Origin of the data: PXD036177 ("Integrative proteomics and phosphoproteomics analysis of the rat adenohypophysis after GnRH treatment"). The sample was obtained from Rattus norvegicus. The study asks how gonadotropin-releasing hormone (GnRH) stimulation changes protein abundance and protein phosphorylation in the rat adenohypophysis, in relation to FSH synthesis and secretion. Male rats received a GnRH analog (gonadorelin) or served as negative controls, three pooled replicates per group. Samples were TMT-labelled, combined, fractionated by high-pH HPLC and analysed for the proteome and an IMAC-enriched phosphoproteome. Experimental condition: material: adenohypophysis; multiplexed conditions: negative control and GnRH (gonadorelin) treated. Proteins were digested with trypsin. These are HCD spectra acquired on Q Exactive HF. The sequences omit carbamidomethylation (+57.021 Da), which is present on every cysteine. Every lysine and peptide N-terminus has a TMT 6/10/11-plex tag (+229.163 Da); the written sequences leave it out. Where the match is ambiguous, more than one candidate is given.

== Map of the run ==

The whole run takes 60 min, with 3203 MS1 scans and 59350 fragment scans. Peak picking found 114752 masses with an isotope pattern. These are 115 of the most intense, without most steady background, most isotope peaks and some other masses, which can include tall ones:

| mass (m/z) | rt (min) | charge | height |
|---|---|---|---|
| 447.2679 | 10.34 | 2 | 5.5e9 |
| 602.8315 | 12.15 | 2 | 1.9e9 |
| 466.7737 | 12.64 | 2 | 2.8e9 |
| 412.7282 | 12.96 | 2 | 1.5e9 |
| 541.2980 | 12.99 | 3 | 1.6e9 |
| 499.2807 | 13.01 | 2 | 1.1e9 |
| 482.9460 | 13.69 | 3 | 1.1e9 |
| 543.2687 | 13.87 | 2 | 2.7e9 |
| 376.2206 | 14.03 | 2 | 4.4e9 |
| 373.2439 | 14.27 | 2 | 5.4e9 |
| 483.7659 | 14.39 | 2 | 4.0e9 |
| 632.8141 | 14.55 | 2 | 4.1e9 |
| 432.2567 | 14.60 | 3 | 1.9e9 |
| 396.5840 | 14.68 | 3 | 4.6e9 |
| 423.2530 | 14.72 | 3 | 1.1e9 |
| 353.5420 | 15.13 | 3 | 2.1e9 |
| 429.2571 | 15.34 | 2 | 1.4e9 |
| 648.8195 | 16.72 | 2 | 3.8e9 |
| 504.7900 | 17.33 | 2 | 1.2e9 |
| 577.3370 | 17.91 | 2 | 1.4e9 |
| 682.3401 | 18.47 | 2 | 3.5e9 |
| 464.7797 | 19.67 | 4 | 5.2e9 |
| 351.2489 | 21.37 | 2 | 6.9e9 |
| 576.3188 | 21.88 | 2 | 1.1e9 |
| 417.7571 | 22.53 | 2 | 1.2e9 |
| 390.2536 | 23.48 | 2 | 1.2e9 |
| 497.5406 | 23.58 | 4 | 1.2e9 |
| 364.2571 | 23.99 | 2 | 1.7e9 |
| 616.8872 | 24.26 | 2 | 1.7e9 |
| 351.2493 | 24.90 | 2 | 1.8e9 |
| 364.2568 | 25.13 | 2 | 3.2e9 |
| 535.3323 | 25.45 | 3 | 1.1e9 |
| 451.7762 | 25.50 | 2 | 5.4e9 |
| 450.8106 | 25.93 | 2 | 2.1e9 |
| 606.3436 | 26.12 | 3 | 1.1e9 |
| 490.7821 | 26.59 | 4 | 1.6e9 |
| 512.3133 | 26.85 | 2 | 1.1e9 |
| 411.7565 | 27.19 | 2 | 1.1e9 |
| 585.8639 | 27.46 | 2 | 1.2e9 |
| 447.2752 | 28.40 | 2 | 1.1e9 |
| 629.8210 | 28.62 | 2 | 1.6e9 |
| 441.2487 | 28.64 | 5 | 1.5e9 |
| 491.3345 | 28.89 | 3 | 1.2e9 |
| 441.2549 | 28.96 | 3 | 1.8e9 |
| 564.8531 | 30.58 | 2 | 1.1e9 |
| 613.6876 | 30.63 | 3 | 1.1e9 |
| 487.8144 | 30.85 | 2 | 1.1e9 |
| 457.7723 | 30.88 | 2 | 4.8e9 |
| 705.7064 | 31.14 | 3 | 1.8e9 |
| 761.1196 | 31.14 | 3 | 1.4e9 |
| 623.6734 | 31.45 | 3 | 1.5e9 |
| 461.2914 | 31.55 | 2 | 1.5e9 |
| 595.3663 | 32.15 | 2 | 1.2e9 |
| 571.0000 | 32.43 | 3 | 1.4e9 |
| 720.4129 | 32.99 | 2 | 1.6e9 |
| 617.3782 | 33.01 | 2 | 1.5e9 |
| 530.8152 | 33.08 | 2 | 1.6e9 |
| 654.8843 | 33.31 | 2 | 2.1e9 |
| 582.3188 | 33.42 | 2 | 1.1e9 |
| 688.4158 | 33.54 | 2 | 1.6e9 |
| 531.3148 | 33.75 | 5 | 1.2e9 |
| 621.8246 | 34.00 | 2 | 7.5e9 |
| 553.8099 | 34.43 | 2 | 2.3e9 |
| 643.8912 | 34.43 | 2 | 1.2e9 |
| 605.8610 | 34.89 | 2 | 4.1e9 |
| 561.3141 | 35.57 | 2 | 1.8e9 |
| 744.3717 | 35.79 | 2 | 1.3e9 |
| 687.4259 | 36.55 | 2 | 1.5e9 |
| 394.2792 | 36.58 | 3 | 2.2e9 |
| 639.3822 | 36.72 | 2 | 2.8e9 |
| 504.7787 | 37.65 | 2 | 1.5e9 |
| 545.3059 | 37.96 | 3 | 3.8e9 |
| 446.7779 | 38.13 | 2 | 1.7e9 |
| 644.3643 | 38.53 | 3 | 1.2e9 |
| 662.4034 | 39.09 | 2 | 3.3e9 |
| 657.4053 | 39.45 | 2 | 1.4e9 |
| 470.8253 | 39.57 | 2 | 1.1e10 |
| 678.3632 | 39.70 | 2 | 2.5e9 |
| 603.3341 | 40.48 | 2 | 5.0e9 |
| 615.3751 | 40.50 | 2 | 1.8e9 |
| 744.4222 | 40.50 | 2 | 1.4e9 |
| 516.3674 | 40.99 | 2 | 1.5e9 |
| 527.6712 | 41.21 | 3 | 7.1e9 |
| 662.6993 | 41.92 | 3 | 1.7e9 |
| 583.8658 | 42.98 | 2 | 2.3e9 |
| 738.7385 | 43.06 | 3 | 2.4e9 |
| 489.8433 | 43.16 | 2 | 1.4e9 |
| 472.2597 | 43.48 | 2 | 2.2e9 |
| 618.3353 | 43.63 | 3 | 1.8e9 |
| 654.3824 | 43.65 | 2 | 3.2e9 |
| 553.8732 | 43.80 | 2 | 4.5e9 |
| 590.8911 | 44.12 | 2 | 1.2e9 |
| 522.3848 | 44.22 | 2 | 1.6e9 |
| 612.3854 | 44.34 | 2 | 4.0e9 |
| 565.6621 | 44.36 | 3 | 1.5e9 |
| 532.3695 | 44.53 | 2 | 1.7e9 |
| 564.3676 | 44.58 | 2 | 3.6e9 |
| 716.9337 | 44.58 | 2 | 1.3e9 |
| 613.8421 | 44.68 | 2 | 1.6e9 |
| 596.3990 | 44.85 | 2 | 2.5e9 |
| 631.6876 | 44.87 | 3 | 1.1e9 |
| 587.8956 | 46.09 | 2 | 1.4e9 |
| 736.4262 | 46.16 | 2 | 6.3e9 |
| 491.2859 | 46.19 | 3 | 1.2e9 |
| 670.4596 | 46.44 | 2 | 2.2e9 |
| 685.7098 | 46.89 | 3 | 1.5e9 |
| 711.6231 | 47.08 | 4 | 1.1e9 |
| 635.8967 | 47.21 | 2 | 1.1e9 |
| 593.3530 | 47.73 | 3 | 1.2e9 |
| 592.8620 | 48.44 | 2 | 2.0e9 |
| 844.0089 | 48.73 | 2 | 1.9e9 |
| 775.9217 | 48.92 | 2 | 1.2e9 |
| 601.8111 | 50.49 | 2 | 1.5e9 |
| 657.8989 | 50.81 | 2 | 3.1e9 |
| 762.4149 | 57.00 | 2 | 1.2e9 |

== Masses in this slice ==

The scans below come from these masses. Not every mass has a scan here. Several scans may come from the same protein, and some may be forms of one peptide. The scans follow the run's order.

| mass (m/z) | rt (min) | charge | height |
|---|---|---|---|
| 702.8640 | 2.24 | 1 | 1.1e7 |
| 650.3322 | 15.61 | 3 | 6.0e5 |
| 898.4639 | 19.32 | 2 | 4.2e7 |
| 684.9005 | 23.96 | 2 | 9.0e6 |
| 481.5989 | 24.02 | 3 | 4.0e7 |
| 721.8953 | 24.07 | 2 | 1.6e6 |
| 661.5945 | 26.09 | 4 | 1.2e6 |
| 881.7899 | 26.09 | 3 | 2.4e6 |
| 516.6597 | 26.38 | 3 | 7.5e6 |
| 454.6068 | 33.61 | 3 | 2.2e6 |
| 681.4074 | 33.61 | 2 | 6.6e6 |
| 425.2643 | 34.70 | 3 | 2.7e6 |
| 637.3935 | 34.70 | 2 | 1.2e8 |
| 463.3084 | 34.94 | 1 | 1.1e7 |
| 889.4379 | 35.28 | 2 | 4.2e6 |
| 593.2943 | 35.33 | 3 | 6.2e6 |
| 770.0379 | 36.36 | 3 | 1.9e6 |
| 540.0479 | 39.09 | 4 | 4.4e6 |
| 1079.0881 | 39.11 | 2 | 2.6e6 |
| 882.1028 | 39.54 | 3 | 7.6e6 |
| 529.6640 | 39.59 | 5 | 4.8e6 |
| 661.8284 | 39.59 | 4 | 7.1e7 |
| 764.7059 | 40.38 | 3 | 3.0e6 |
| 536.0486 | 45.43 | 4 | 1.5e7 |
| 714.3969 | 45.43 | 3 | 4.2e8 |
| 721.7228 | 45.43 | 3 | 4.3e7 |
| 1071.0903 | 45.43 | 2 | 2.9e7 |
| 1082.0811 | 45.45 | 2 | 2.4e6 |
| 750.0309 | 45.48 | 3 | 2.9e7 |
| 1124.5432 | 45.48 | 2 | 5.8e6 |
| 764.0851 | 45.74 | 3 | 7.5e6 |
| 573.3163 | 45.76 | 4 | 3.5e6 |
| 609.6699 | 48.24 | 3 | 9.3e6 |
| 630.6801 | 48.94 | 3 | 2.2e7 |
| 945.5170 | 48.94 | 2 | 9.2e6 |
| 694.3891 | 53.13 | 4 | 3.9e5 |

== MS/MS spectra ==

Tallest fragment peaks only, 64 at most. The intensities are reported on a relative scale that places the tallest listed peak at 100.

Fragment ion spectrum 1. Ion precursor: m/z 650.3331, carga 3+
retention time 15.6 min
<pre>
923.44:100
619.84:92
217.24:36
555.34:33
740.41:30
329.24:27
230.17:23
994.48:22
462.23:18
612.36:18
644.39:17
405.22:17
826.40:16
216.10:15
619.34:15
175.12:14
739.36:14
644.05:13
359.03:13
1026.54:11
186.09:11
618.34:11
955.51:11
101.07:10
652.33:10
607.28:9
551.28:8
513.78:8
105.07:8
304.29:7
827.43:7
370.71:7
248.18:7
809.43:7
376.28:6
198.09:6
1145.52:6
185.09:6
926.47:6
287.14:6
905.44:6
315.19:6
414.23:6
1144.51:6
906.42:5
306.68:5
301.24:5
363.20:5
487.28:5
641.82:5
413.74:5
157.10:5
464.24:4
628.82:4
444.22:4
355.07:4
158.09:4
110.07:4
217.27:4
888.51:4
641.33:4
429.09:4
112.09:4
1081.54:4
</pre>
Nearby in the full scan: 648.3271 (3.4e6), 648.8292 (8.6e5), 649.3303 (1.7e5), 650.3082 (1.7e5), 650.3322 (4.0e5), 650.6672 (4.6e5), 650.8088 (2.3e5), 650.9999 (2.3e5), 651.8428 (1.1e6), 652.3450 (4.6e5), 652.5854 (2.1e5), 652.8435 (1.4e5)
Identified fragments: y1 +R (175.12), y3 +ST (363.20), y4 +T (464.24), y5 +S (551.28), y6 +T (652.33), y7 +S (739.36), y8 +S (826.40), y9 +P (923.44), y9^2 (462.23), y10 +A (994.48), b1 +V (329.24), b3 +PE (555.34), b4 +G (612.36), b5 +Q (740.41), b7 +SQ (955.51), b8 +A (1026.54), y1-17 (158.09), y9-18 (905.44), y9-17 (906.42), b6-18 (809.43), a1 (301.24), int(PS-28) (157.10), int(PS) (185.09), int(GQ) (186.09), int(QS-18) (198.09), int(QS) (216.10), int(SQA) (287.14), imm Q (101.07), imm R-17 (112.09), tag ion (230.17)
First choice: VPEGQSQAPSSTSTSTR
Conf.: confident
Lower-ranked matches: nothing close

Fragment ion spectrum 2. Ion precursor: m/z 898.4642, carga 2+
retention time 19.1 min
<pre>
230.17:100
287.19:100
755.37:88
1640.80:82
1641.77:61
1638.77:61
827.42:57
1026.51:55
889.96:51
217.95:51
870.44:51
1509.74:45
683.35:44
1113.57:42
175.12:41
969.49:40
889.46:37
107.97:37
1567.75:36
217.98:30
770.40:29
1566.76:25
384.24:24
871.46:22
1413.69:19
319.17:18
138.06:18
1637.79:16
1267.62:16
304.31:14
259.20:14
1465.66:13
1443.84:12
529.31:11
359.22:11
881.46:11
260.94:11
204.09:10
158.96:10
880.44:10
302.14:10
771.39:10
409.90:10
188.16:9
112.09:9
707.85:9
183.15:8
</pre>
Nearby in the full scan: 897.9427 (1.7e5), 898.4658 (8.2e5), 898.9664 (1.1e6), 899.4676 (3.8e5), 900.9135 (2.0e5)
Identified fragments: none
First choice: no confident match

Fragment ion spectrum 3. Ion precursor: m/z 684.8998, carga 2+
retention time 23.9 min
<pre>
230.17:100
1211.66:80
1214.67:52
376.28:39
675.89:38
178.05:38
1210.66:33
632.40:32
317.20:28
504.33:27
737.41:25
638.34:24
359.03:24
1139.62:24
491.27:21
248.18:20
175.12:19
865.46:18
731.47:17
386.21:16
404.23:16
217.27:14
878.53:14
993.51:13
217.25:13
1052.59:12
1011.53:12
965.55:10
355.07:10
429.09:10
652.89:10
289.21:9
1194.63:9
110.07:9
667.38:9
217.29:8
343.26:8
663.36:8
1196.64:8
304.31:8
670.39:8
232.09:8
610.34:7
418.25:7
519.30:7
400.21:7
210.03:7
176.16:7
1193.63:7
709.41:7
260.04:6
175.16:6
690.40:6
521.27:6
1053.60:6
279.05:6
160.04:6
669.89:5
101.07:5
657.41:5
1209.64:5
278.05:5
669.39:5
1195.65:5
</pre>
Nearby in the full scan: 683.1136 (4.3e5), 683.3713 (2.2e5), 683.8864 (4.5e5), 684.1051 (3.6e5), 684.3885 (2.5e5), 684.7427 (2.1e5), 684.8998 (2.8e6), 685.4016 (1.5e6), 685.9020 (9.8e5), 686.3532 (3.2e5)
Identified fragments: y1 +K (376.28), y2 +Q (504.33), y3 +Q (632.40), y4 +V (731.47), y5 +F (878.53), y6 +S (965.55), y7 +S (1052.59), b1 +S (317.20), b2 +S (404.23), b3 +S (491.27), b4 +F (638.34), b5 +V (737.41), b6 +Q (865.46), b7 +Q (993.51), a1 (289.21), a4 (610.34), a5 (709.41), precursor-18^2 (675.89), imm Q (101.07), tag ion (230.17)
First choice: SSSFVQQK
Conf.: confident
Lower-ranked matches: nothing close

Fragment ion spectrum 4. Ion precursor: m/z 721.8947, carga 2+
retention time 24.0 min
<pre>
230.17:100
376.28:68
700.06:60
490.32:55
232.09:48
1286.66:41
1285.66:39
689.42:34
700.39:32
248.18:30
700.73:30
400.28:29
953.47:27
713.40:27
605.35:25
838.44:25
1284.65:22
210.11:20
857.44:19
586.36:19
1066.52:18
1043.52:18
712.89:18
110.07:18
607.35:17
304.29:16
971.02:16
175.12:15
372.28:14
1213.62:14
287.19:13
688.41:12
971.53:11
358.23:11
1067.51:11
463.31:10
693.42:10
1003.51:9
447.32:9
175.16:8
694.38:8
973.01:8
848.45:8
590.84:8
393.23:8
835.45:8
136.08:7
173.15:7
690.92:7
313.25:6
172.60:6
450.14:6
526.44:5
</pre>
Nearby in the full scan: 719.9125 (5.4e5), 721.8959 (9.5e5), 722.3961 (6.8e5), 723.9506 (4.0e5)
Identified fragments: y1 +K (376.28), y2 +N (490.32), y3 +D (605.35), y5 +HN(+0.98) (857.44), y6 +W (1043.52), b1 +G (287.19), b2 +I (400.28), b3 +W (586.36), b5 +HN(+0.98) (838.44), b6 +D (953.47), b7 +N (1067.51), a2 (372.28), precursor-18^2 (712.89), imm H (110.07), tag ion (230.17), precursor-18^2 13C (713.40)
First choice: GIWHN(+0.98)DNK
Conf.: confident
Lower-ranked matches: nothing close

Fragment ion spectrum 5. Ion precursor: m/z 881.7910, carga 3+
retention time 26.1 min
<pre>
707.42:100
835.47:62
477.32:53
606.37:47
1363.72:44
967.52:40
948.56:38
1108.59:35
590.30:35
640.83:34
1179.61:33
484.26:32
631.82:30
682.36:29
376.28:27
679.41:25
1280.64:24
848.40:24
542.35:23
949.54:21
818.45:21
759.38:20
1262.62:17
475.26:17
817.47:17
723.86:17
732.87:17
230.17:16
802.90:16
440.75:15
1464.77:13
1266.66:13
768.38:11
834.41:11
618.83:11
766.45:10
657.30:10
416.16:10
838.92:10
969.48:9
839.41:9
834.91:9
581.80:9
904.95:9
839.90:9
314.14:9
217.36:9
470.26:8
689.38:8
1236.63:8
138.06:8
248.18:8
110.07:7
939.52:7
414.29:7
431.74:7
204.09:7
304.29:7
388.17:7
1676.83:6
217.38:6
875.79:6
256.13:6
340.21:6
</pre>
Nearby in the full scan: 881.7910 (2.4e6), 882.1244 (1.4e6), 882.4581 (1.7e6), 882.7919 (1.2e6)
Identified fragments: y1 +K (376.28), y2 +T (477.32), y3 +E (606.37), y4 +T (707.42), y5 +Q (835.47), y6 +L (948.56), y7 +C (1108.59), y9 +SA (1266.66), y10 +P (1363.72), y10^2 (682.36), y11 +T (1464.77), y13 +PD (1676.83), y13^2 (838.92), b2 +AL (414.29), b3 +Q (542.35), b4 +H (679.41), b4^2 (340.21), b5 +S (766.45), b6^2 +N (440.75), b7 +S (967.52), b7^2 (484.26), b9 +PD (1179.61), b9^2 (590.30), b10 +T (1280.64), b10^2 (640.83), b12^2 +PS (732.87), b13^2 +A (768.38), b14^2 +C (848.40), b15^2 +L (904.95), y5-18 (817.47), y5-17 (818.45), b6-18^2 (431.74), b7-18^2 (475.26), b9-17^2 (581.80), b10-18^2 (631.82), b12-18^2 (723.86), b13-18^2 (759.38), b14-17^2 (839.90), a7 (939.52), precursor-18^3 (875.79), int(PSA) (256.13), int(PDT) (314.14), int(PSAC) (416.16), int(PSACLQ) (657.30), imm H (110.07), tag ion (230.17)
First choice: ALQHSNSPDTPSACLQTETK
Conf.: confident
Lower-ranked matches: nothing close

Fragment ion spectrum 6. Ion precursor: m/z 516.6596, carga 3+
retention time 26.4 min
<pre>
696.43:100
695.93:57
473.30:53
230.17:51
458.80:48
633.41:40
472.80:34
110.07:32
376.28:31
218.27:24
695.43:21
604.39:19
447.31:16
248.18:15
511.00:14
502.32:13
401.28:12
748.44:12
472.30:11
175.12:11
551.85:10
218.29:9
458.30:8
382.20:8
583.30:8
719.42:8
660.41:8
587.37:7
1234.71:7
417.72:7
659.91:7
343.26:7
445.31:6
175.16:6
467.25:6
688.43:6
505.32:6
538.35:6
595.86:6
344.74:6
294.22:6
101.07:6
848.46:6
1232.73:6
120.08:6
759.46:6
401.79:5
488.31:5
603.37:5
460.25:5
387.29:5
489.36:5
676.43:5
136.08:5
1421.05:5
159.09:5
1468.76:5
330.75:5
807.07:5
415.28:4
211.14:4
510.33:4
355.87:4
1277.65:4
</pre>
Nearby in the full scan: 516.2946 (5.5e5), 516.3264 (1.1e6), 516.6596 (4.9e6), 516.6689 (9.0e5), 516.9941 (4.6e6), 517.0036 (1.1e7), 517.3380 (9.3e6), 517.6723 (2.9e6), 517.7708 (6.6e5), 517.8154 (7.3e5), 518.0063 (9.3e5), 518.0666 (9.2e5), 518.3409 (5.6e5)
Identified fragments: y1 +K (376.28), y2 +E (505.32), y3 +V (604.39), y4 +D (719.42), y5 +E (848.46), y6^2 +K (603.37), b1 +L (343.26), b3^2 +KE (415.28), b4^2 +D (472.80), y3-17 (587.37), tag ion (230.17)
First choice: LKEDVEK
Conf.: probable
Lower-ranked matches: nothing close

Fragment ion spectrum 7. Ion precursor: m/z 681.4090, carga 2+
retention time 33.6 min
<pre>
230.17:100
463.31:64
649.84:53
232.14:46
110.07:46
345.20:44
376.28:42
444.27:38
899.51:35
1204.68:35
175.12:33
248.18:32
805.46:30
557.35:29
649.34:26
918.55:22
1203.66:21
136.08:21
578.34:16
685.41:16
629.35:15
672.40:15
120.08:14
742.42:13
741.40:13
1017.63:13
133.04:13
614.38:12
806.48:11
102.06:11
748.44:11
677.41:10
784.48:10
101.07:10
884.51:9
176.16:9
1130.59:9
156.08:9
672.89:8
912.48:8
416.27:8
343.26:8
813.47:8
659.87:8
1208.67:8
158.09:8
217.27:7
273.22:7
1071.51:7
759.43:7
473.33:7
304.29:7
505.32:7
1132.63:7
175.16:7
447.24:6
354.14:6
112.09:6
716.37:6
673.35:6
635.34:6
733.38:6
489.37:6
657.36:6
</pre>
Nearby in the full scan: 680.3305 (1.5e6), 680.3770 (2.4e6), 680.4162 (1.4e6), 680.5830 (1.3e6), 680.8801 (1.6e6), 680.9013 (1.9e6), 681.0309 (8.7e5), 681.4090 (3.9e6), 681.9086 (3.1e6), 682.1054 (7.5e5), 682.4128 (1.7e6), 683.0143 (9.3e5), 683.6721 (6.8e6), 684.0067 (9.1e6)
Identified fragments: y1 +K (376.28), y2 +S (463.31), y3 +D (578.34), y4 +V (677.41), y5 +A (748.44), y6 +G (805.46), y7 +I (918.55), b1 +D (345.20), b2 +V (444.27), b3 +I (557.35), b4 +G (614.38), b5 +A (685.41), b6 +V (784.48), b7 +D (899.51), a2 (416.27), precursor-18^2 (672.40), precursor-17^2 (672.89), tag ion (230.17)
First choice: DVIGAVDSK
Conf.: confident
Lower-ranked matches: nothing close

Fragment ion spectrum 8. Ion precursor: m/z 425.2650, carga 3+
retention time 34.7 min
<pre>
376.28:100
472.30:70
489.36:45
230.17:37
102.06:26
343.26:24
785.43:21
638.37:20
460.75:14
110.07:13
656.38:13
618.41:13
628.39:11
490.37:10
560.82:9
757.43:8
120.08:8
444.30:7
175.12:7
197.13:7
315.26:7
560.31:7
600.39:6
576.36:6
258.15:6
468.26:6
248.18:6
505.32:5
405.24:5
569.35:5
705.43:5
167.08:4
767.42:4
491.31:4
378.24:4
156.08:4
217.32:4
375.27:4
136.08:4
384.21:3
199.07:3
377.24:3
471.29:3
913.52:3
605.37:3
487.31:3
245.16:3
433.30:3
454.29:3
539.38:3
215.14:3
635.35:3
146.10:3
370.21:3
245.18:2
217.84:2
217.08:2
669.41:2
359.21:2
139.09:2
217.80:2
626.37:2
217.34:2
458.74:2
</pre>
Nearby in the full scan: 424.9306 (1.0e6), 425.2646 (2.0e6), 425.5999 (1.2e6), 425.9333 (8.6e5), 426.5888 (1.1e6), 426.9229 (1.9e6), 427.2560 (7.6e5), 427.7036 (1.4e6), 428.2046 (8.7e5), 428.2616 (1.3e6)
Identified fragments: y1 +K (376.28), y2 +L (489.36), y2^2 (245.18), y3 +E (618.41), y4 +S (705.43), b1 +L (343.26), b2 +E (472.30), b3 +P (569.35), b4 +S (656.38), b5 +E (785.43), y3-18 (600.39), y6-18 (913.52), b2-18 (454.29), b4-18 (638.37), b5-18 (767.42), a1 (315.26), a2 (444.30), a4 (628.39), a5 (757.43), int(SE-18) (199.07), int(SE) (217.08), imm E (102.06), tag ion (230.17)
First choice: LEPSELK
Conf.: confident
Lower-ranked matches: nothing close

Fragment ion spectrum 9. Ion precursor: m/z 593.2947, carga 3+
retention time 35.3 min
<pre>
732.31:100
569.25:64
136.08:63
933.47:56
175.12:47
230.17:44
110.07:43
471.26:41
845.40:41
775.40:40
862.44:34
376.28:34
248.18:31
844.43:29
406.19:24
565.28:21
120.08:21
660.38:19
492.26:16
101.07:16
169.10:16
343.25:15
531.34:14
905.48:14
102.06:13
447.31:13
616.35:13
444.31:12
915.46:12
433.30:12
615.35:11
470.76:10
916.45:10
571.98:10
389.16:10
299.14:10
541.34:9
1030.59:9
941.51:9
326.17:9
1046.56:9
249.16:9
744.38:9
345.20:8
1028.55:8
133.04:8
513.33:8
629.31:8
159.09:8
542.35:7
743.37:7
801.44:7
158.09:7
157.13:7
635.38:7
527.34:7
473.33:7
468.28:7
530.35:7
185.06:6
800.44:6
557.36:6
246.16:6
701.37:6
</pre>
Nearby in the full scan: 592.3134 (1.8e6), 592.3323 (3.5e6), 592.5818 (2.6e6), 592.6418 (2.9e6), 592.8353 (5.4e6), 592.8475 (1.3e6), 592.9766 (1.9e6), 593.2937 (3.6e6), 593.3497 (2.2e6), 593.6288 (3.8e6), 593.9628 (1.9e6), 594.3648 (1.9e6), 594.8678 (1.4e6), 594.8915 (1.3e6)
Identified fragments: y1 +R (175.12), y2 +A (246.16), y3 +C (406.19), y4 +Y (569.25), y5 +Y (732.31), b1 +L (343.25), b2 +T (444.31), b3 +S (531.34), b8 (1046.56), y1-17 (158.09), y3-17 (389.16), b3-18 (513.33), b8-18 (1028.55), imm C(cam) (133.04), imm Y (136.08), tag ion (230.17)
First choice: LTSDDSVVYYCAR
Conf.: confident
Lower-ranked matches: nothing close

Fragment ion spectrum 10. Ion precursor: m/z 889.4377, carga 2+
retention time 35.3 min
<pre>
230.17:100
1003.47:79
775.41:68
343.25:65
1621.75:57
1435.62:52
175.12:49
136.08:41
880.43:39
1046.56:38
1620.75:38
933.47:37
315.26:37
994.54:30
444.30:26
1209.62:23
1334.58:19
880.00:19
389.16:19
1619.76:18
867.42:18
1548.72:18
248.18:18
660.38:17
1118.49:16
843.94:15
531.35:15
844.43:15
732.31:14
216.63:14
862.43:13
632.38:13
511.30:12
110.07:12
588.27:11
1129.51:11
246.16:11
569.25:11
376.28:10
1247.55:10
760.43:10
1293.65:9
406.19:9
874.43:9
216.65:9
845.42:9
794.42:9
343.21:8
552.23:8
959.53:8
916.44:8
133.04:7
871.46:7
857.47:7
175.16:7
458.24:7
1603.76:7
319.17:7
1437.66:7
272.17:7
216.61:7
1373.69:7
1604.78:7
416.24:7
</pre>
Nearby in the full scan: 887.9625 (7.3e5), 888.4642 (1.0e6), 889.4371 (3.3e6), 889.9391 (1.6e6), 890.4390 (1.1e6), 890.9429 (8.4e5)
Same neutral mass as scan 9, at another charge and at about the same time. Recurring here: that scan's b1, b2, b8, y1, y2, y3, y4 and y5.
Identified fragments: y1 +R (175.12), y2 +A (246.16), y3 +C (406.19), y4 +Y (569.25), y5 +Y (732.31), y10 (1247.55), y11 +S (1334.58), y12 +T (1435.62), b1 +L (343.25), b2 +T (444.30), b8 (1046.56), b9 +Y (1209.62), b12 +YCA (1603.76), y3-17 (389.16), y4-17 (552.23), a1 (315.26), precursor-18^2 (880.43), imm C(cam) (133.04), imm Y (136.08), tag ion (230.17)
First choice: LTSDDSVVYYCAR
Conf.: confident
Lower-ranked matches: nothing close

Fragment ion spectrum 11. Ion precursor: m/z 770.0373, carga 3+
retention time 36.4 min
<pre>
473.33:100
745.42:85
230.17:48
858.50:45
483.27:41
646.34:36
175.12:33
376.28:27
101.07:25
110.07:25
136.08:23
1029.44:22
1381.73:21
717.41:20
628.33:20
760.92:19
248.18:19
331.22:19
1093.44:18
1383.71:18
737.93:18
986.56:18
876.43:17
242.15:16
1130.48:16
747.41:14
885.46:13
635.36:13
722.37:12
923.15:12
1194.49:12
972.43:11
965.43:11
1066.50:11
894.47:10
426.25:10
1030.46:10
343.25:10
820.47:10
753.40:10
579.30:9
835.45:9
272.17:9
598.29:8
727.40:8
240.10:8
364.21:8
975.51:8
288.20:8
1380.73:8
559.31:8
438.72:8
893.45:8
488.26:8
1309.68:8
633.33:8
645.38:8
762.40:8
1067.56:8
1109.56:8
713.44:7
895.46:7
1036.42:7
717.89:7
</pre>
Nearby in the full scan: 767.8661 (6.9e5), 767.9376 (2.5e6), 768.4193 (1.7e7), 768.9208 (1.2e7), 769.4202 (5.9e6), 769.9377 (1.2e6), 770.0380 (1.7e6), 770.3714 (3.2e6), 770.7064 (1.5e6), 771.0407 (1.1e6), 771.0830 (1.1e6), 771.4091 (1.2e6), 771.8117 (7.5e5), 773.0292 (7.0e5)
Identified fragments: y1 +R (175.12), y2 +P (272.17), y4 +PG (426.25), y5 +G (483.27), y6 +D (598.29), y10 (1036.42), y11 +G (1093.44), y12 +T (1194.49), b1 +T (331.22), b3 +PM (559.31), b4 +S (646.34), b5 +V (745.42), b6 +L (858.50), b7 +Q (986.56), y10-64 (972.43), y11-64 (1029.44), b4-18 (628.33), b5-18 (727.40), a5 (717.41), imm Q (101.07), tag ion (230.17)
First choice: TPMSVLQQTGGSM(+15.99)M(+15.99)DGPGPR
Conf.: confident
Lower-ranked matches: nothing close

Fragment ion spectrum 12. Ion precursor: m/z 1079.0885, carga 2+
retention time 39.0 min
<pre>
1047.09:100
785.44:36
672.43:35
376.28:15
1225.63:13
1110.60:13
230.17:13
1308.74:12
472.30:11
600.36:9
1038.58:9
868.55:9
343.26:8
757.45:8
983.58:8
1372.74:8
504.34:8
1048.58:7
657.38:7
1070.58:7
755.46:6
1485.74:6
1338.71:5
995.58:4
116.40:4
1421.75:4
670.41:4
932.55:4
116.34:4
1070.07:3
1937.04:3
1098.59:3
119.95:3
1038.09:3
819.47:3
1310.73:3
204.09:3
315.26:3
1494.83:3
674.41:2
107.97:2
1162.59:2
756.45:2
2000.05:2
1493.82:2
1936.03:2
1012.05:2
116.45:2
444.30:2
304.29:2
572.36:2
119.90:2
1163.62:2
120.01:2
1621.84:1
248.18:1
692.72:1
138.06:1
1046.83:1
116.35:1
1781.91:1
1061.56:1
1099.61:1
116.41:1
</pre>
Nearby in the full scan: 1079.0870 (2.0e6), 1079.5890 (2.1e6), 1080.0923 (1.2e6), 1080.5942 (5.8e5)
Identified fragments: y1 +K (376.28), y2 +Q (504.34), y4 +PA (672.43), y5 +M(+15.99) (819.47), y6 +L (932.55), y8 +DD (1162.59), y10 +PI (1372.74), b1 +L (343.26), b2 +E (472.30), b3 +Q (600.36), b4 +G (657.38), b5 +Q (785.44), b7 +PI (995.58), b8 +D (1110.60), b9 +D (1225.63), b10 +L (1338.71), b11 +M(+15.99) (1485.74), b14 +PAQ (1781.91), y5-64 (755.46), y6-64 (868.55), y7-64 (983.58), y10-64 (1308.74), y12-64 (1493.82), b11-64 (1421.75), a1 (315.26), a2 (444.30), a3 (572.36), a5 (757.45), precursor-64^2 (1047.09), precursor-18^2 (1070.07), precursor-17^2 (1070.58), tag ion (230.17), y12-64 13C (1494.83)
First choice: LEQGQPIDDLM(+15.99)PAQK
Conf.: confident
Lower-ranked matches: nothing close

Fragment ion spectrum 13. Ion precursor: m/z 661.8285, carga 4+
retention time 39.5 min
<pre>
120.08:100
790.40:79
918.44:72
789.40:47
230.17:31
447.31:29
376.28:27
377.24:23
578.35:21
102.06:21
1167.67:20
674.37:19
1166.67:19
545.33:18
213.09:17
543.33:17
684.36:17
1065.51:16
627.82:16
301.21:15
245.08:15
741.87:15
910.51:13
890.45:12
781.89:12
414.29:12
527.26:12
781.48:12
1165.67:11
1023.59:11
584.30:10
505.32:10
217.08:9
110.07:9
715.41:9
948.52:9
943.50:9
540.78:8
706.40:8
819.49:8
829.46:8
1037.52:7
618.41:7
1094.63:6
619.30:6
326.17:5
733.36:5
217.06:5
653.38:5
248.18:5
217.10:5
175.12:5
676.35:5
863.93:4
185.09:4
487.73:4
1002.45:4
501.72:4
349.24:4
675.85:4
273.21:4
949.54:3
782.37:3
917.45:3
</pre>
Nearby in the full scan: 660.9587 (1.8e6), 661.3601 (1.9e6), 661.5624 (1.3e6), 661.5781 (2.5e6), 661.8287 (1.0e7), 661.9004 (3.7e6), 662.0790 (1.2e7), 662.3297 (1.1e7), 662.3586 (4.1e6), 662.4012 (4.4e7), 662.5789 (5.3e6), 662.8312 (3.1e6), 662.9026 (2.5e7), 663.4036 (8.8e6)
Identified fragments: y1 +K (376.28), y2 +A (447.31), y3 +M (578.35), y4 +H (715.41), y5 +N (829.46), y6 +N (943.50), y7^2 +H (540.78), y8^2 +S (584.30), y9^2 +S (627.82), y10^2 +L (684.36), y11^2 +D (741.87), y12^2 +P (790.40), y12^3 (527.26), y13^2 +F (863.93), y14^3 +E (619.30), b1 +F (377.24), b3 +PA (545.33), b4 +E (674.37), b5 +D (789.40), b6 +E (918.44), b7 +F (1065.51), y10-17^2 (675.85), y11-17^2 (733.36), y12-17^2 (781.89), a1 (349.24), a6 (890.45), a7 (1037.52), int(PD-28) (185.09), int(PD) (213.09), int(ED) (245.08), int(PDL) (326.17), imm E (102.06), imm H (110.07), imm F (120.08), tag ion (230.17)
First choice: FPAEDEFPDLSSHNNHMAK
Conf.: confident
Lower-ranked matches: nothing close
Looks chimeric with: ALEYIEK, charge 2, m/z 662.40; its peaks: b2 (414.29), y2 (505.32), b3 (543.33), y3 (618.41), b4 (706.40), y5 (910.51), b6 (948.52), y6 (1023.59)

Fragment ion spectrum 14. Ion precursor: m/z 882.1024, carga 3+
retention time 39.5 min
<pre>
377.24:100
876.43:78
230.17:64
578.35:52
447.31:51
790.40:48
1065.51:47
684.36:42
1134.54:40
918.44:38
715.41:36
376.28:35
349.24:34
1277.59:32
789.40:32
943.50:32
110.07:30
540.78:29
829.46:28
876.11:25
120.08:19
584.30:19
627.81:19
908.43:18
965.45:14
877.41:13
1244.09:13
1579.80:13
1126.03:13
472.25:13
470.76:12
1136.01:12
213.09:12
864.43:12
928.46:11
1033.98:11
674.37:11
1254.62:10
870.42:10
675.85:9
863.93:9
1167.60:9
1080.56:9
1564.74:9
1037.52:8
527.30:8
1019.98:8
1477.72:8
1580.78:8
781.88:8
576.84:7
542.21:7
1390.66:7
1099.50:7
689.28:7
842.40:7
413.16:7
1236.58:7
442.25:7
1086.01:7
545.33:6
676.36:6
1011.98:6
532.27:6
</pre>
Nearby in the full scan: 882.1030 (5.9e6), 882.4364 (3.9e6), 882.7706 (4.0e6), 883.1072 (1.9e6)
Same neutral mass as scan 13, at another charge and at about the same time. The peaks in common include that scan's y5, y6, y7^2, y8^2, y9^2, y10^2, y12^2 and y13^2.
Identified fragments: y1 +K (376.28), y2 +A (447.31), y3 +M (578.35), y4 +H (715.41), y5 +N (829.46), y6 +N (943.50), y6^2 (472.25), y7 +H (1080.56), y7^2 (540.78), y8 +S (1167.60), y8^2 (584.30), y9 +S (1254.62), y9^2 (627.81), y10^2 +L (684.36), y12 +PD (1579.80), y12^2 (790.40), y13^2 +F (863.93), y14^2 +E (928.46), y17^2 +AED (1086.01), y18^2 +P (1134.54), b1 +F (377.24), b3 +PA (545.33), b4 +E (674.37), b5 +D (789.40), b6 +E (918.44), b7 +F (1065.51), b9 +PD (1277.59), b10 +L (1390.66), b11 +S (1477.72), b12 +S (1564.74), b14^2 +HN (908.43), b15^2 +N (965.45), b16^2 +H (1033.98), b17^2 +M (1099.50), y7-17^2 (532.27), y10-17^2 (675.85), y12-17^2 (781.88), b13-18^2 (842.40), a1 (349.24), a7 (1037.52), precursor-17^3 (876.43), int(PD) (213.09), int(PAEDE) (542.21), int(PAEDEF) (689.28), imm H (110.07), imm F (120.08), tag ion (230.17), y13^2 13C (864.43)
First choice: FPAEDEFPDLSSHNNHMAK
Conf.: confident
Lower-ranked matches: nothing close

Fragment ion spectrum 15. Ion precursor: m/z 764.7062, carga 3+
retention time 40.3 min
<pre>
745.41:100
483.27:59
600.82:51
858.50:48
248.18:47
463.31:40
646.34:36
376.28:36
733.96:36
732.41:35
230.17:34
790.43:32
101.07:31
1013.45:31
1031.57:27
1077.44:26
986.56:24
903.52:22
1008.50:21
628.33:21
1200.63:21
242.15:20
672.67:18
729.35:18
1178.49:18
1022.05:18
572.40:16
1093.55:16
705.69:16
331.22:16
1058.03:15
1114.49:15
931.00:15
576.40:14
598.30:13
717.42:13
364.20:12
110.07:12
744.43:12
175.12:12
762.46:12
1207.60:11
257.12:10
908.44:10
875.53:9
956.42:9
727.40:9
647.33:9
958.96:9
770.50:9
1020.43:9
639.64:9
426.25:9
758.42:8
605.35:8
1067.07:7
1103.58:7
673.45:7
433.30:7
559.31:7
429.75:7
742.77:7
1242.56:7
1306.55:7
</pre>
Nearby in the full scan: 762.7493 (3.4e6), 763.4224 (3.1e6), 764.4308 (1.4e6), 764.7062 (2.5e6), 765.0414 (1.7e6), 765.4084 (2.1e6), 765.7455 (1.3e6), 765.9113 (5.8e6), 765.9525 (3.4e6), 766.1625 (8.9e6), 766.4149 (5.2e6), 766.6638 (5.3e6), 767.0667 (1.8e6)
Relative to scan 11, the neutral mass is about 15.99 Da lighter. Recurring here: that scan's b4, b5, b6, b7, y1, y4, y5 and y6. Shifted by that mass: that scan's y10 to 1020.43, y11 to 1077.44, y12 to 1178.49.
Identified fragments: y1 +R (175.12), y4 +PGP (426.25), y5 +G (483.27), y6 +D (598.30), y10 (1020.43), y11 +G (1077.44), y12 +T (1178.49), y13 +Q (1306.55), b1 +T (331.22), b3 +PM (559.31), b4 +S (646.34), b5 +V (745.41), b6 +L (858.50), b7 +Q (986.56), y10-64 (956.42), y11-64 (1013.45), y13-64 (1242.56), b4-18 (628.33), b5-18 (727.40), a5 (717.42), imm Q (101.07), tag ion (230.17)
First choice: TPMSVLQQTGGSM(+15.99)MDGPGPR
Conf.: probable
Lower-ranked matches: TPMSVLQQTGGSMM(+15.99)DGPGPR (unlikely)

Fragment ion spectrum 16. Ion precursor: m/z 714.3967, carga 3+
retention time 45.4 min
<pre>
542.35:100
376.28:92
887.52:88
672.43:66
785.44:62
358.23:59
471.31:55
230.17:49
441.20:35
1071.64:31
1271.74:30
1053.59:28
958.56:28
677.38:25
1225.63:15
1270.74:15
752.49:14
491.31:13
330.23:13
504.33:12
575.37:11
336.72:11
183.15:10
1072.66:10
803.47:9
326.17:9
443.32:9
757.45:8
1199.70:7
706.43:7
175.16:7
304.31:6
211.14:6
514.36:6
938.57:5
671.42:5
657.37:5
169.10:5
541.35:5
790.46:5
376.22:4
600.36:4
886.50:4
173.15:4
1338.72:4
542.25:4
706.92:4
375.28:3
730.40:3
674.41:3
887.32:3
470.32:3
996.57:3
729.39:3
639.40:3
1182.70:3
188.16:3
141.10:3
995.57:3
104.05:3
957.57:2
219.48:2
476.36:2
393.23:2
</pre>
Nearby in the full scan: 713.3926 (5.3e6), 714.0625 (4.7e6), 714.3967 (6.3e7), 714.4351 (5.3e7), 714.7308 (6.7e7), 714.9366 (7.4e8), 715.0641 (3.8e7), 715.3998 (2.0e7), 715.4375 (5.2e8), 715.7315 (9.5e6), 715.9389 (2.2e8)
Against scan 12, this peptide measures about 15.99 Da lighter. The peaks in common include scan 12's b4, b5, b7, b9, b10, y1, y2 and y4. Shifted by that mass: scan 12's y5 to 803.47.
Identified fragments: y1 +K (376.28), y2 +Q (504.33), y3 +A (575.37), y4 +P (672.43), y4^2 (336.72), y5 +M (803.47), b3 +LEQ (600.36), b4 +G (657.37), b5 +Q (785.44), b7 +PI (995.57), b9 +DD (1225.63), b10 +L (1338.72), int(PID) (326.17), int(PIDD) (441.20), imm M (104.05), tag ion (230.17), b7 13C (996.57)
First choice: LEQGQPIDDLMPAQK
Conf.: probable
Lower-ranked matches: nothing close
Looks chimeric with: QLAPIWDK, charge 2, m/z 714.94; its peaks: b2 (471.31), y2 (491.31), b3 (542.35), b4 (639.40), y3 (677.38), b5 (752.49), y5 (887.52), b6 (938.57), y6 (958.56), b7 (1053.59), y7 (1071.64)

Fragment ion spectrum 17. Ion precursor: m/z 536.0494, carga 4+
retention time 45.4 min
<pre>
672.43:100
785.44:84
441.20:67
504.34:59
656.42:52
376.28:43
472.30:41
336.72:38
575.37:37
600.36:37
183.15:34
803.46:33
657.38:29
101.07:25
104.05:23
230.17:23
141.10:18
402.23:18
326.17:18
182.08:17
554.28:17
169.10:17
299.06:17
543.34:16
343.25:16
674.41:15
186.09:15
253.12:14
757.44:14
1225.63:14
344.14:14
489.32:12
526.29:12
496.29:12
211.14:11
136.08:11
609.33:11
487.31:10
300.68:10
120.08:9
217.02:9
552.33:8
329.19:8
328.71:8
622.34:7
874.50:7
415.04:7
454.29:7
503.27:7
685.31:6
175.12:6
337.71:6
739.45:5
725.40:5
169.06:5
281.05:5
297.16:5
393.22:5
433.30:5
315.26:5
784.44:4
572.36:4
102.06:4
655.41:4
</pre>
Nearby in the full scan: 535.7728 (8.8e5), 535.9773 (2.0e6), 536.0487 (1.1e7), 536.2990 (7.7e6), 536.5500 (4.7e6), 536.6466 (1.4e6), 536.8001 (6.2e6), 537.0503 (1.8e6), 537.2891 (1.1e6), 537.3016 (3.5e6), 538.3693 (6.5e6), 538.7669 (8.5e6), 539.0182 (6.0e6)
Same neutral mass as scan 16, in a different charge state and at about the same time. Recurring here: scan 16's b5, b9, y1, y2, y3, y4, y4^2 and y5.
Identified fragments: y1 +K (376.28), y2 +Q (504.34), y3 +A (575.37), y4 +P (672.43), y4^2 (336.72), y5 +M (803.46), b1 +L (343.25), b2 +E (472.30), b3 +Q (600.36), b4 +G (657.38), b5 +Q (785.44), b9 (1225.63), y2-17 (487.31), b2-18 (454.29), a1 (315.26), a3 (572.36), a5 (757.44), int(PA-28) (141.10), int(PA) (169.10), int(PI-28) (183.15), int(QG) (186.09), int(PI) (211.14), int(PAQ) (297.16), int(PID) (326.17), int(IDD) (344.14), int(PIDD) (441.20), int(PIDDL) (554.28), imm Q (101.07), imm E (102.06), imm M (104.05), tag ion (230.17)
First choice: LEQGQPIDDLMPAQK
Conf.: confident
Lower-ranked matches: nothing close

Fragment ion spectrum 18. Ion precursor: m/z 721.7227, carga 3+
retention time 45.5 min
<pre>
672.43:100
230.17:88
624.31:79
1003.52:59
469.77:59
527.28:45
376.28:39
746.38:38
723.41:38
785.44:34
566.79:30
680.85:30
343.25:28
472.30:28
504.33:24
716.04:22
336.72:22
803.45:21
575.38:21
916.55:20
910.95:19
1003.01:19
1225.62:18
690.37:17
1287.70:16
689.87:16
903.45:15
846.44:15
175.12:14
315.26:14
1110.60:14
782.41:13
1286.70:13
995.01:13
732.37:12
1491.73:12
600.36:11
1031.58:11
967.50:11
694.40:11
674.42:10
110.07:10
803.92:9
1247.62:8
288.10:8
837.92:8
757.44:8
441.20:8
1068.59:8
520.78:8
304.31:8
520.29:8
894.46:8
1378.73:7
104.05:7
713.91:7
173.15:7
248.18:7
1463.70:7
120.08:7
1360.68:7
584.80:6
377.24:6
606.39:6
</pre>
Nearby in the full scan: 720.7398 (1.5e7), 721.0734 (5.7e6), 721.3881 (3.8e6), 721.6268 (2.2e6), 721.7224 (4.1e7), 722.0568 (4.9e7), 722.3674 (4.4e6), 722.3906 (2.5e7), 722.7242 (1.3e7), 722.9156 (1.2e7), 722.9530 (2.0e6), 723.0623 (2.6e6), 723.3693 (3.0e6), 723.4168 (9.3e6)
Relative to scan 17, the neutral mass is about 21.98 Da heavier. Shared peaks include that scan's b2, b3, b5, y1, y2, y3, y4 and y4^2. Moved by the same mass: scan 17's b9 to 1247.62.
Identified fragments: y1 +K (376.28), y2 +Q (504.33), y3 +A (575.38), y4 +P (672.43), y4^2 (336.72), y6 +LM (916.55), y7^2 +D(+21.98) (527.28), y8^2 +D (584.80), y10 +PI (1378.73), y10^2 (689.87), y12^2 +GQ (782.41), y13^2 +Q (846.44), y14^2 +E (910.95), b1 +L (343.25), b2 +E (472.30), b3 +Q (600.36), b5 +GQ (785.44), b8 +PID (1110.60), b9 +D(+21.98) (1247.62), b10 +L (1360.68), b11 +M (1491.73), y10-18^2 (680.85), y13-17^2 (837.92), a1 (315.26), a5 (757.44), precursor-17^3 (716.04), imm M (104.05), tag ion (230.17), y10^2 13C (690.37)
First choice: LEQGQPIDDLMPAQK and a sodium ion in place of a proton (+21.982 Da), position not fixed by the fragments
Conf.: probable
Lower-ranked matches: nothing close

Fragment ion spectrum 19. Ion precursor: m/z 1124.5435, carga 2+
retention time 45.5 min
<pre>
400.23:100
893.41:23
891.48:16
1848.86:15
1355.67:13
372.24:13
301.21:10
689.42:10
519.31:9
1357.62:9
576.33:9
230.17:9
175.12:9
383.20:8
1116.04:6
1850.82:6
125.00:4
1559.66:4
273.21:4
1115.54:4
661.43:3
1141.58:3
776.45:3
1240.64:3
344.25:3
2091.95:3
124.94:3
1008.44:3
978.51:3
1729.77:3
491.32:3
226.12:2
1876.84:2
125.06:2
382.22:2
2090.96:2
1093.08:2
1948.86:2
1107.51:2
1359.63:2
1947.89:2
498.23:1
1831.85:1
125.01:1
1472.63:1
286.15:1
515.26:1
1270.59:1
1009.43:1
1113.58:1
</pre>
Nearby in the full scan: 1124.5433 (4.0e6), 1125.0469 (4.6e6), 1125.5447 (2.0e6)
Identified fragments: y1 +R (175.12), y3 +PQ (400.23), y4 +D (515.26), y8 (893.41), y9 +D (1008.44), y10 +V (1107.51), y12 +SY (1357.62), y13 +D (1472.63), y14 +S (1559.66), y16 +GI (1729.77), y17 +F (1876.84), y18 +A (1947.89), b1 +A (301.21), b2 +A (372.24), b3 +F (519.31), b4 +G (576.33), b5 +I (689.42), b6 +S (776.45), b7 +D (891.48), b8 +S (978.51), b9 +Y (1141.58), b10 +V (1240.64), b11 +D (1355.67), b16 (1848.86), y2-17 (286.15), y3-18 (382.22), y3-17 (383.20), y4-17 (498.23), a1 (273.21), a2 (344.25), a3 (491.32), a5 (661.43), a9 (1113.58), precursor-18^2 (1115.54), precursor-17^2 (1116.04), int(PQ) (226.12), tag ion (230.17)
First choice: AAFGISDSYVDGSSFDPQR
Conf.: confident
Lower-ranked matches: nothing close

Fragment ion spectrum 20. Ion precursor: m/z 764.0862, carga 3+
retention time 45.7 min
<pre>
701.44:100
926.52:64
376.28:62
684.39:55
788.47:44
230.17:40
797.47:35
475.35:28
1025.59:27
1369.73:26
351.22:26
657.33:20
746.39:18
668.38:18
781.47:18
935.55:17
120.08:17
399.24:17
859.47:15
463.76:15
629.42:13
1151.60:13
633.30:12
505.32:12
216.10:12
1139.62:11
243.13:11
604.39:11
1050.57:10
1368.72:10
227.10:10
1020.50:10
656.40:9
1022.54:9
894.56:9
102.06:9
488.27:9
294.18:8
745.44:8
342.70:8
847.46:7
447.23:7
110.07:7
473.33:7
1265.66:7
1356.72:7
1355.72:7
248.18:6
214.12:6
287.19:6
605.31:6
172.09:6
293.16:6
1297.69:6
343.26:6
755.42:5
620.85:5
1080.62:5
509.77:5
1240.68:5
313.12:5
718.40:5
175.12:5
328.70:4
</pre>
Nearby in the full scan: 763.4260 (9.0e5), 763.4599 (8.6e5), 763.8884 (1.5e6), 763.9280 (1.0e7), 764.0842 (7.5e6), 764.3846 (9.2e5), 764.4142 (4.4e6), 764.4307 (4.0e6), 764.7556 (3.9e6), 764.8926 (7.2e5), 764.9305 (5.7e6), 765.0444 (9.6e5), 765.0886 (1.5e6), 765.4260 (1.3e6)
Identified fragments: y1 +K (376.28), y2 +V (475.35), y3 +E (604.39), y4 +P (701.44), y4^2 (351.22), y5 +S (788.47), y6 +F (935.55), y7 +D (1050.57), y9 +NT (1265.66), b3 +NSG (488.27), b5 +PV (684.39), b6 +L (797.47), b7 +E (926.52), b8 +V (1025.59), b9 +N (1139.62), b10 +T (1240.68), y3-17^2 (294.18), a5 (656.40), int(VN) (214.12), int(NT) (216.10), int(PE) (227.10), int(LE) (243.13), imm E (102.06), imm F (120.08), tag ion (230.17)
First choice: NSGPVLEVNTDFSPEVK
Conf.: confident
Lower-ranked matches: nothing close

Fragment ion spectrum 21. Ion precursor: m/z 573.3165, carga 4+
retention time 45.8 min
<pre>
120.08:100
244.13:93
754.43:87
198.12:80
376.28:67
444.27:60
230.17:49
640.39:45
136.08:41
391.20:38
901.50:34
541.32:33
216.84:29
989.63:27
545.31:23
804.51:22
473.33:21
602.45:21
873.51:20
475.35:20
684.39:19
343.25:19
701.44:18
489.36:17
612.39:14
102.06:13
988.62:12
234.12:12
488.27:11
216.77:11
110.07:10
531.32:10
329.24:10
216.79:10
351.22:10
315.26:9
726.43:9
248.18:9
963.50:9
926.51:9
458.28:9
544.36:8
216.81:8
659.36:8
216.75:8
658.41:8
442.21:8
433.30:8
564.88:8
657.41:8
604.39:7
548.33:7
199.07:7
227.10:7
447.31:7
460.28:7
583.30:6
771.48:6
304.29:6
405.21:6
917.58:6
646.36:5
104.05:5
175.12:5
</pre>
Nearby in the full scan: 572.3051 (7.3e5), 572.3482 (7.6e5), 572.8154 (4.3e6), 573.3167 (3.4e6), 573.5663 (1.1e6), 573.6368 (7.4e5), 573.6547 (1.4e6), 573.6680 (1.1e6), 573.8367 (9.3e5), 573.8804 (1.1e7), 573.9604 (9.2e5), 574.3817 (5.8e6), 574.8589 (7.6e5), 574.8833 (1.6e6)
Same neutral mass as scan 20, in a different charge state and at about the same time. Shared peaks include scan 20's b3, b5, b7, y1, y2, y3, y4 and y4^2.
Identified fragments: y1 +K (376.28), y2 +V (475.35), y3 +E (604.39), y4 +P (701.44), y4^2 (351.22), b3 +NSG (488.27), b5 +PV (684.39), b7 +LE (926.51), imm E (102.06), imm F (120.08), tag ion (230.17)
First choice: NSGPVLEVNTDFSPEVK
Conf.: probable
Lower-ranked matches: nothing close

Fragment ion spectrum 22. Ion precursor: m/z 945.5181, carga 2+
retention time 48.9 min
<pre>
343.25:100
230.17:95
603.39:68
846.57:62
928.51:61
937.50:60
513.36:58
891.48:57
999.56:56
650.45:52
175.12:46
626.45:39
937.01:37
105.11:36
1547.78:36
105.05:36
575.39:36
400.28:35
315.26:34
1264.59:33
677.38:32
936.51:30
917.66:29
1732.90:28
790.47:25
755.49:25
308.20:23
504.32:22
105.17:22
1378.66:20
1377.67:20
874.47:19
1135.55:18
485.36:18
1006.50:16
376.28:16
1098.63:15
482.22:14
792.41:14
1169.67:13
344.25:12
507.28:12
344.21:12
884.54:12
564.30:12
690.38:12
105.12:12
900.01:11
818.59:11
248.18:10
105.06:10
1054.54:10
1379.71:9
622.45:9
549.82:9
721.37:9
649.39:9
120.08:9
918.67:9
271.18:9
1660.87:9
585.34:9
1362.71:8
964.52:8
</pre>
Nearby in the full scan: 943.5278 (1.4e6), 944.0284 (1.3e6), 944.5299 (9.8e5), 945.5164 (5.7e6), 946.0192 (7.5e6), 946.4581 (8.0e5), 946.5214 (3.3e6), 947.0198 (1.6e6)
Identified fragments: y1 +R (175.12), y6 (721.37), y7 +A (792.41), y8 +V (891.48), y9 +D (1006.50), y10 +E (1135.55), y11 +E (1264.59), y12 +I (1377.67), y14 +GL (1547.78), b1 +L (343.25), b2 +G (400.28), b3 +L (513.36), b4 +I (626.45), b5 +E (755.49), b6 +E (884.54), b7 +D (999.56), b8 +V (1098.63), b9 +A (1169.67), y2-17 (271.18), a1 (315.26), a3 (485.36), precursor-18^2 (936.51), precursor-17^2 (937.01), tag ion (230.17), y12 13C (1378.66)
First choice: LGLIEEDVASSCVLR
Conf.: confident
Lower-ranked matches: nothing close

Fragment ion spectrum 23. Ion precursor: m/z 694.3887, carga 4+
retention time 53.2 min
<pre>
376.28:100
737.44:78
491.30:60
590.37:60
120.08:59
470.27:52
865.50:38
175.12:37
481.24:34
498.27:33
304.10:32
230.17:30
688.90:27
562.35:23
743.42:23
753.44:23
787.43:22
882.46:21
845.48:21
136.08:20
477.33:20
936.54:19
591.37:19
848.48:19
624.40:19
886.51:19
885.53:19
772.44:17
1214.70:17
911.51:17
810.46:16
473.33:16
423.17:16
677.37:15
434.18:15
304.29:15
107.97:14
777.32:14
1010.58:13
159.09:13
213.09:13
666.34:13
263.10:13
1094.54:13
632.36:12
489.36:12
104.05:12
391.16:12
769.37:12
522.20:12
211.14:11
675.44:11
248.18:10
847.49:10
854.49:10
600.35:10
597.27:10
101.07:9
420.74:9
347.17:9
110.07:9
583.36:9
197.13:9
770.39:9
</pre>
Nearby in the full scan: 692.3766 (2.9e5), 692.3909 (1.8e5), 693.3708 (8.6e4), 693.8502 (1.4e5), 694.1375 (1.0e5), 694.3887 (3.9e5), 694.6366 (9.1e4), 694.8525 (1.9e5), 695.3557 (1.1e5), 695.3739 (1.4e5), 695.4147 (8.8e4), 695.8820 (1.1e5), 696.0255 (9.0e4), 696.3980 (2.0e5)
Identified fragments: none
First choice: no peptide assigned

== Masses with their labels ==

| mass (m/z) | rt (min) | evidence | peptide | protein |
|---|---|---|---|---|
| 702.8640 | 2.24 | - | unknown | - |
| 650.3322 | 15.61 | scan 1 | VPEGQSQAPSSTSTSTR | Akap13 |
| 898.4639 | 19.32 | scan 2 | unknown | - |
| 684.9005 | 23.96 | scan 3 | SSSFVQQK | Srrm2 |
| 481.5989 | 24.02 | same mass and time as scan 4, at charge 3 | GIWHN(+0.98)DNK | Ckb (or a close relative) |
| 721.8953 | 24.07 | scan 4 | GIWHN(+0.98)DNK | Ckb (or a close relative) |
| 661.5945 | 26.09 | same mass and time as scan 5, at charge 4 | ALQHSNSPDTPSACLQTETK | Akap13 |
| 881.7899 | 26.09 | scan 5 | ALQHSNSPDTPSACLQTETK | Akap13 |
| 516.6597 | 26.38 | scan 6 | LKEDVEK | Chd8 |
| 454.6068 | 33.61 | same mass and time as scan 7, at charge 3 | DVIGAVDSK | Akap13 |
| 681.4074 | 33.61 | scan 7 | DVIGAVDSK | Akap13 |
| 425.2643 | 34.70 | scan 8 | LEPSELK | Srrm2 |
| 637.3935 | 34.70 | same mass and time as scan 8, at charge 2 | LEPSELK | Srrm2 |
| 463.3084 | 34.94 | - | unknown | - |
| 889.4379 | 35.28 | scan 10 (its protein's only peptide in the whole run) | LTSDDSVVYYCAR | RCG64218 (A6KDJ7) (rests on one peptide) |
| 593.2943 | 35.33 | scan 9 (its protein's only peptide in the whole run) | LTSDDSVVYYCAR | RCG64218 (A6KDJ7) (rests on one peptide) |
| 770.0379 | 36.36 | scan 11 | TPMSVLQQTGGSM(+15.99)M(+15.99)DGPGPR | Srrm2 |
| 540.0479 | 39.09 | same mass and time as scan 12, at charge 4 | LEQGQPIDDLM(+15.99)PAQK | Ckb |
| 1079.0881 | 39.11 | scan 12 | LEQGQPIDDLM(+15.99)PAQK | Ckb |
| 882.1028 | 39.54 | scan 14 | FPAEDEFPDLSSHNNHMAK | Ckb |
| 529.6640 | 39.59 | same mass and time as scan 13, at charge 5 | FPAEDEFPDLSSHNNHMAK | Ckb |
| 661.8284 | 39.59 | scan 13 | FPAEDEFPDLSSHNNHMAK | Ckb |
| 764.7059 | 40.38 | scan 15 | TPMSVLQQTGGSM(+15.99)MDGPGPR (site uncertain) | Srrm2 |
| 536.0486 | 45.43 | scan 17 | LEQGQPIDDLMPAQK | Ckb |
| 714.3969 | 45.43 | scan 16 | LEQGQPIDDLMPAQK | Ckb |
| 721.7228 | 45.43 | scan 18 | LEQGQPIDDLMPAQK plus a sodium ion in place of a proton (+21.982 Da), site not determined | Ckb |
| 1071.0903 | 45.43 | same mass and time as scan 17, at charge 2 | LEQGQPIDDLMPAQK | Ckb |
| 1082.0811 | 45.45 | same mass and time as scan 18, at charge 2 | LEQGQPIDDLMPAQK and a sodium ion in place of a proton (+21.982 Da), position not fixed by the fragments | Ckb |
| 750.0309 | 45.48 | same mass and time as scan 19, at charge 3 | AAFGISDSYVDGSSFDPQR | Srrm2 |
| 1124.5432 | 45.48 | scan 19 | AAFGISDSYVDGSSFDPQR | Srrm2 |
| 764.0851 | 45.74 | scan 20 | NSGPVLEVNTDFSPEVK | Srrm2 |
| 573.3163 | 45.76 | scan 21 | NSGPVLEVNTDFSPEVK | Srrm2 |
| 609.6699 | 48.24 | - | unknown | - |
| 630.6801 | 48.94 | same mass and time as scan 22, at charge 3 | LGLIEEDVASSCVLR | Srrm2 |
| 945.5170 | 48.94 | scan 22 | LGLIEEDVASSCVLR | Srrm2 |
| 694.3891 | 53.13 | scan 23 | unknown | - |

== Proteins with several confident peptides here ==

- Scans 1, 5 and 7: 3 peptides of A-kinase anchor protein 13 (Akap13, F1M3G7). These scans cover residues 956-975, 2145-2153 and 2703-2719 of its 2760 residues.
- Scans 3, 8, 11, 15, 19, 20, 21 and 22: 6 peptides of Serine/arginine repetitive matrix 2 (Srrm2, A0A8I6A2Y2). These scans cover residues 137-155, 1022-1029, 1126-1132, 1135-1149, 1294-1310 and 2100-2119 of its 2707 residues.
- Scans 4, 12, 13, 14, 16, 17 and 18: 3 peptides of Creatine kinase B-type (Ckb, P07335). These scans cover residues 14-32, 216-223 and 367-381 of its 381 residues. 1 of the peptides could also come from a close relative.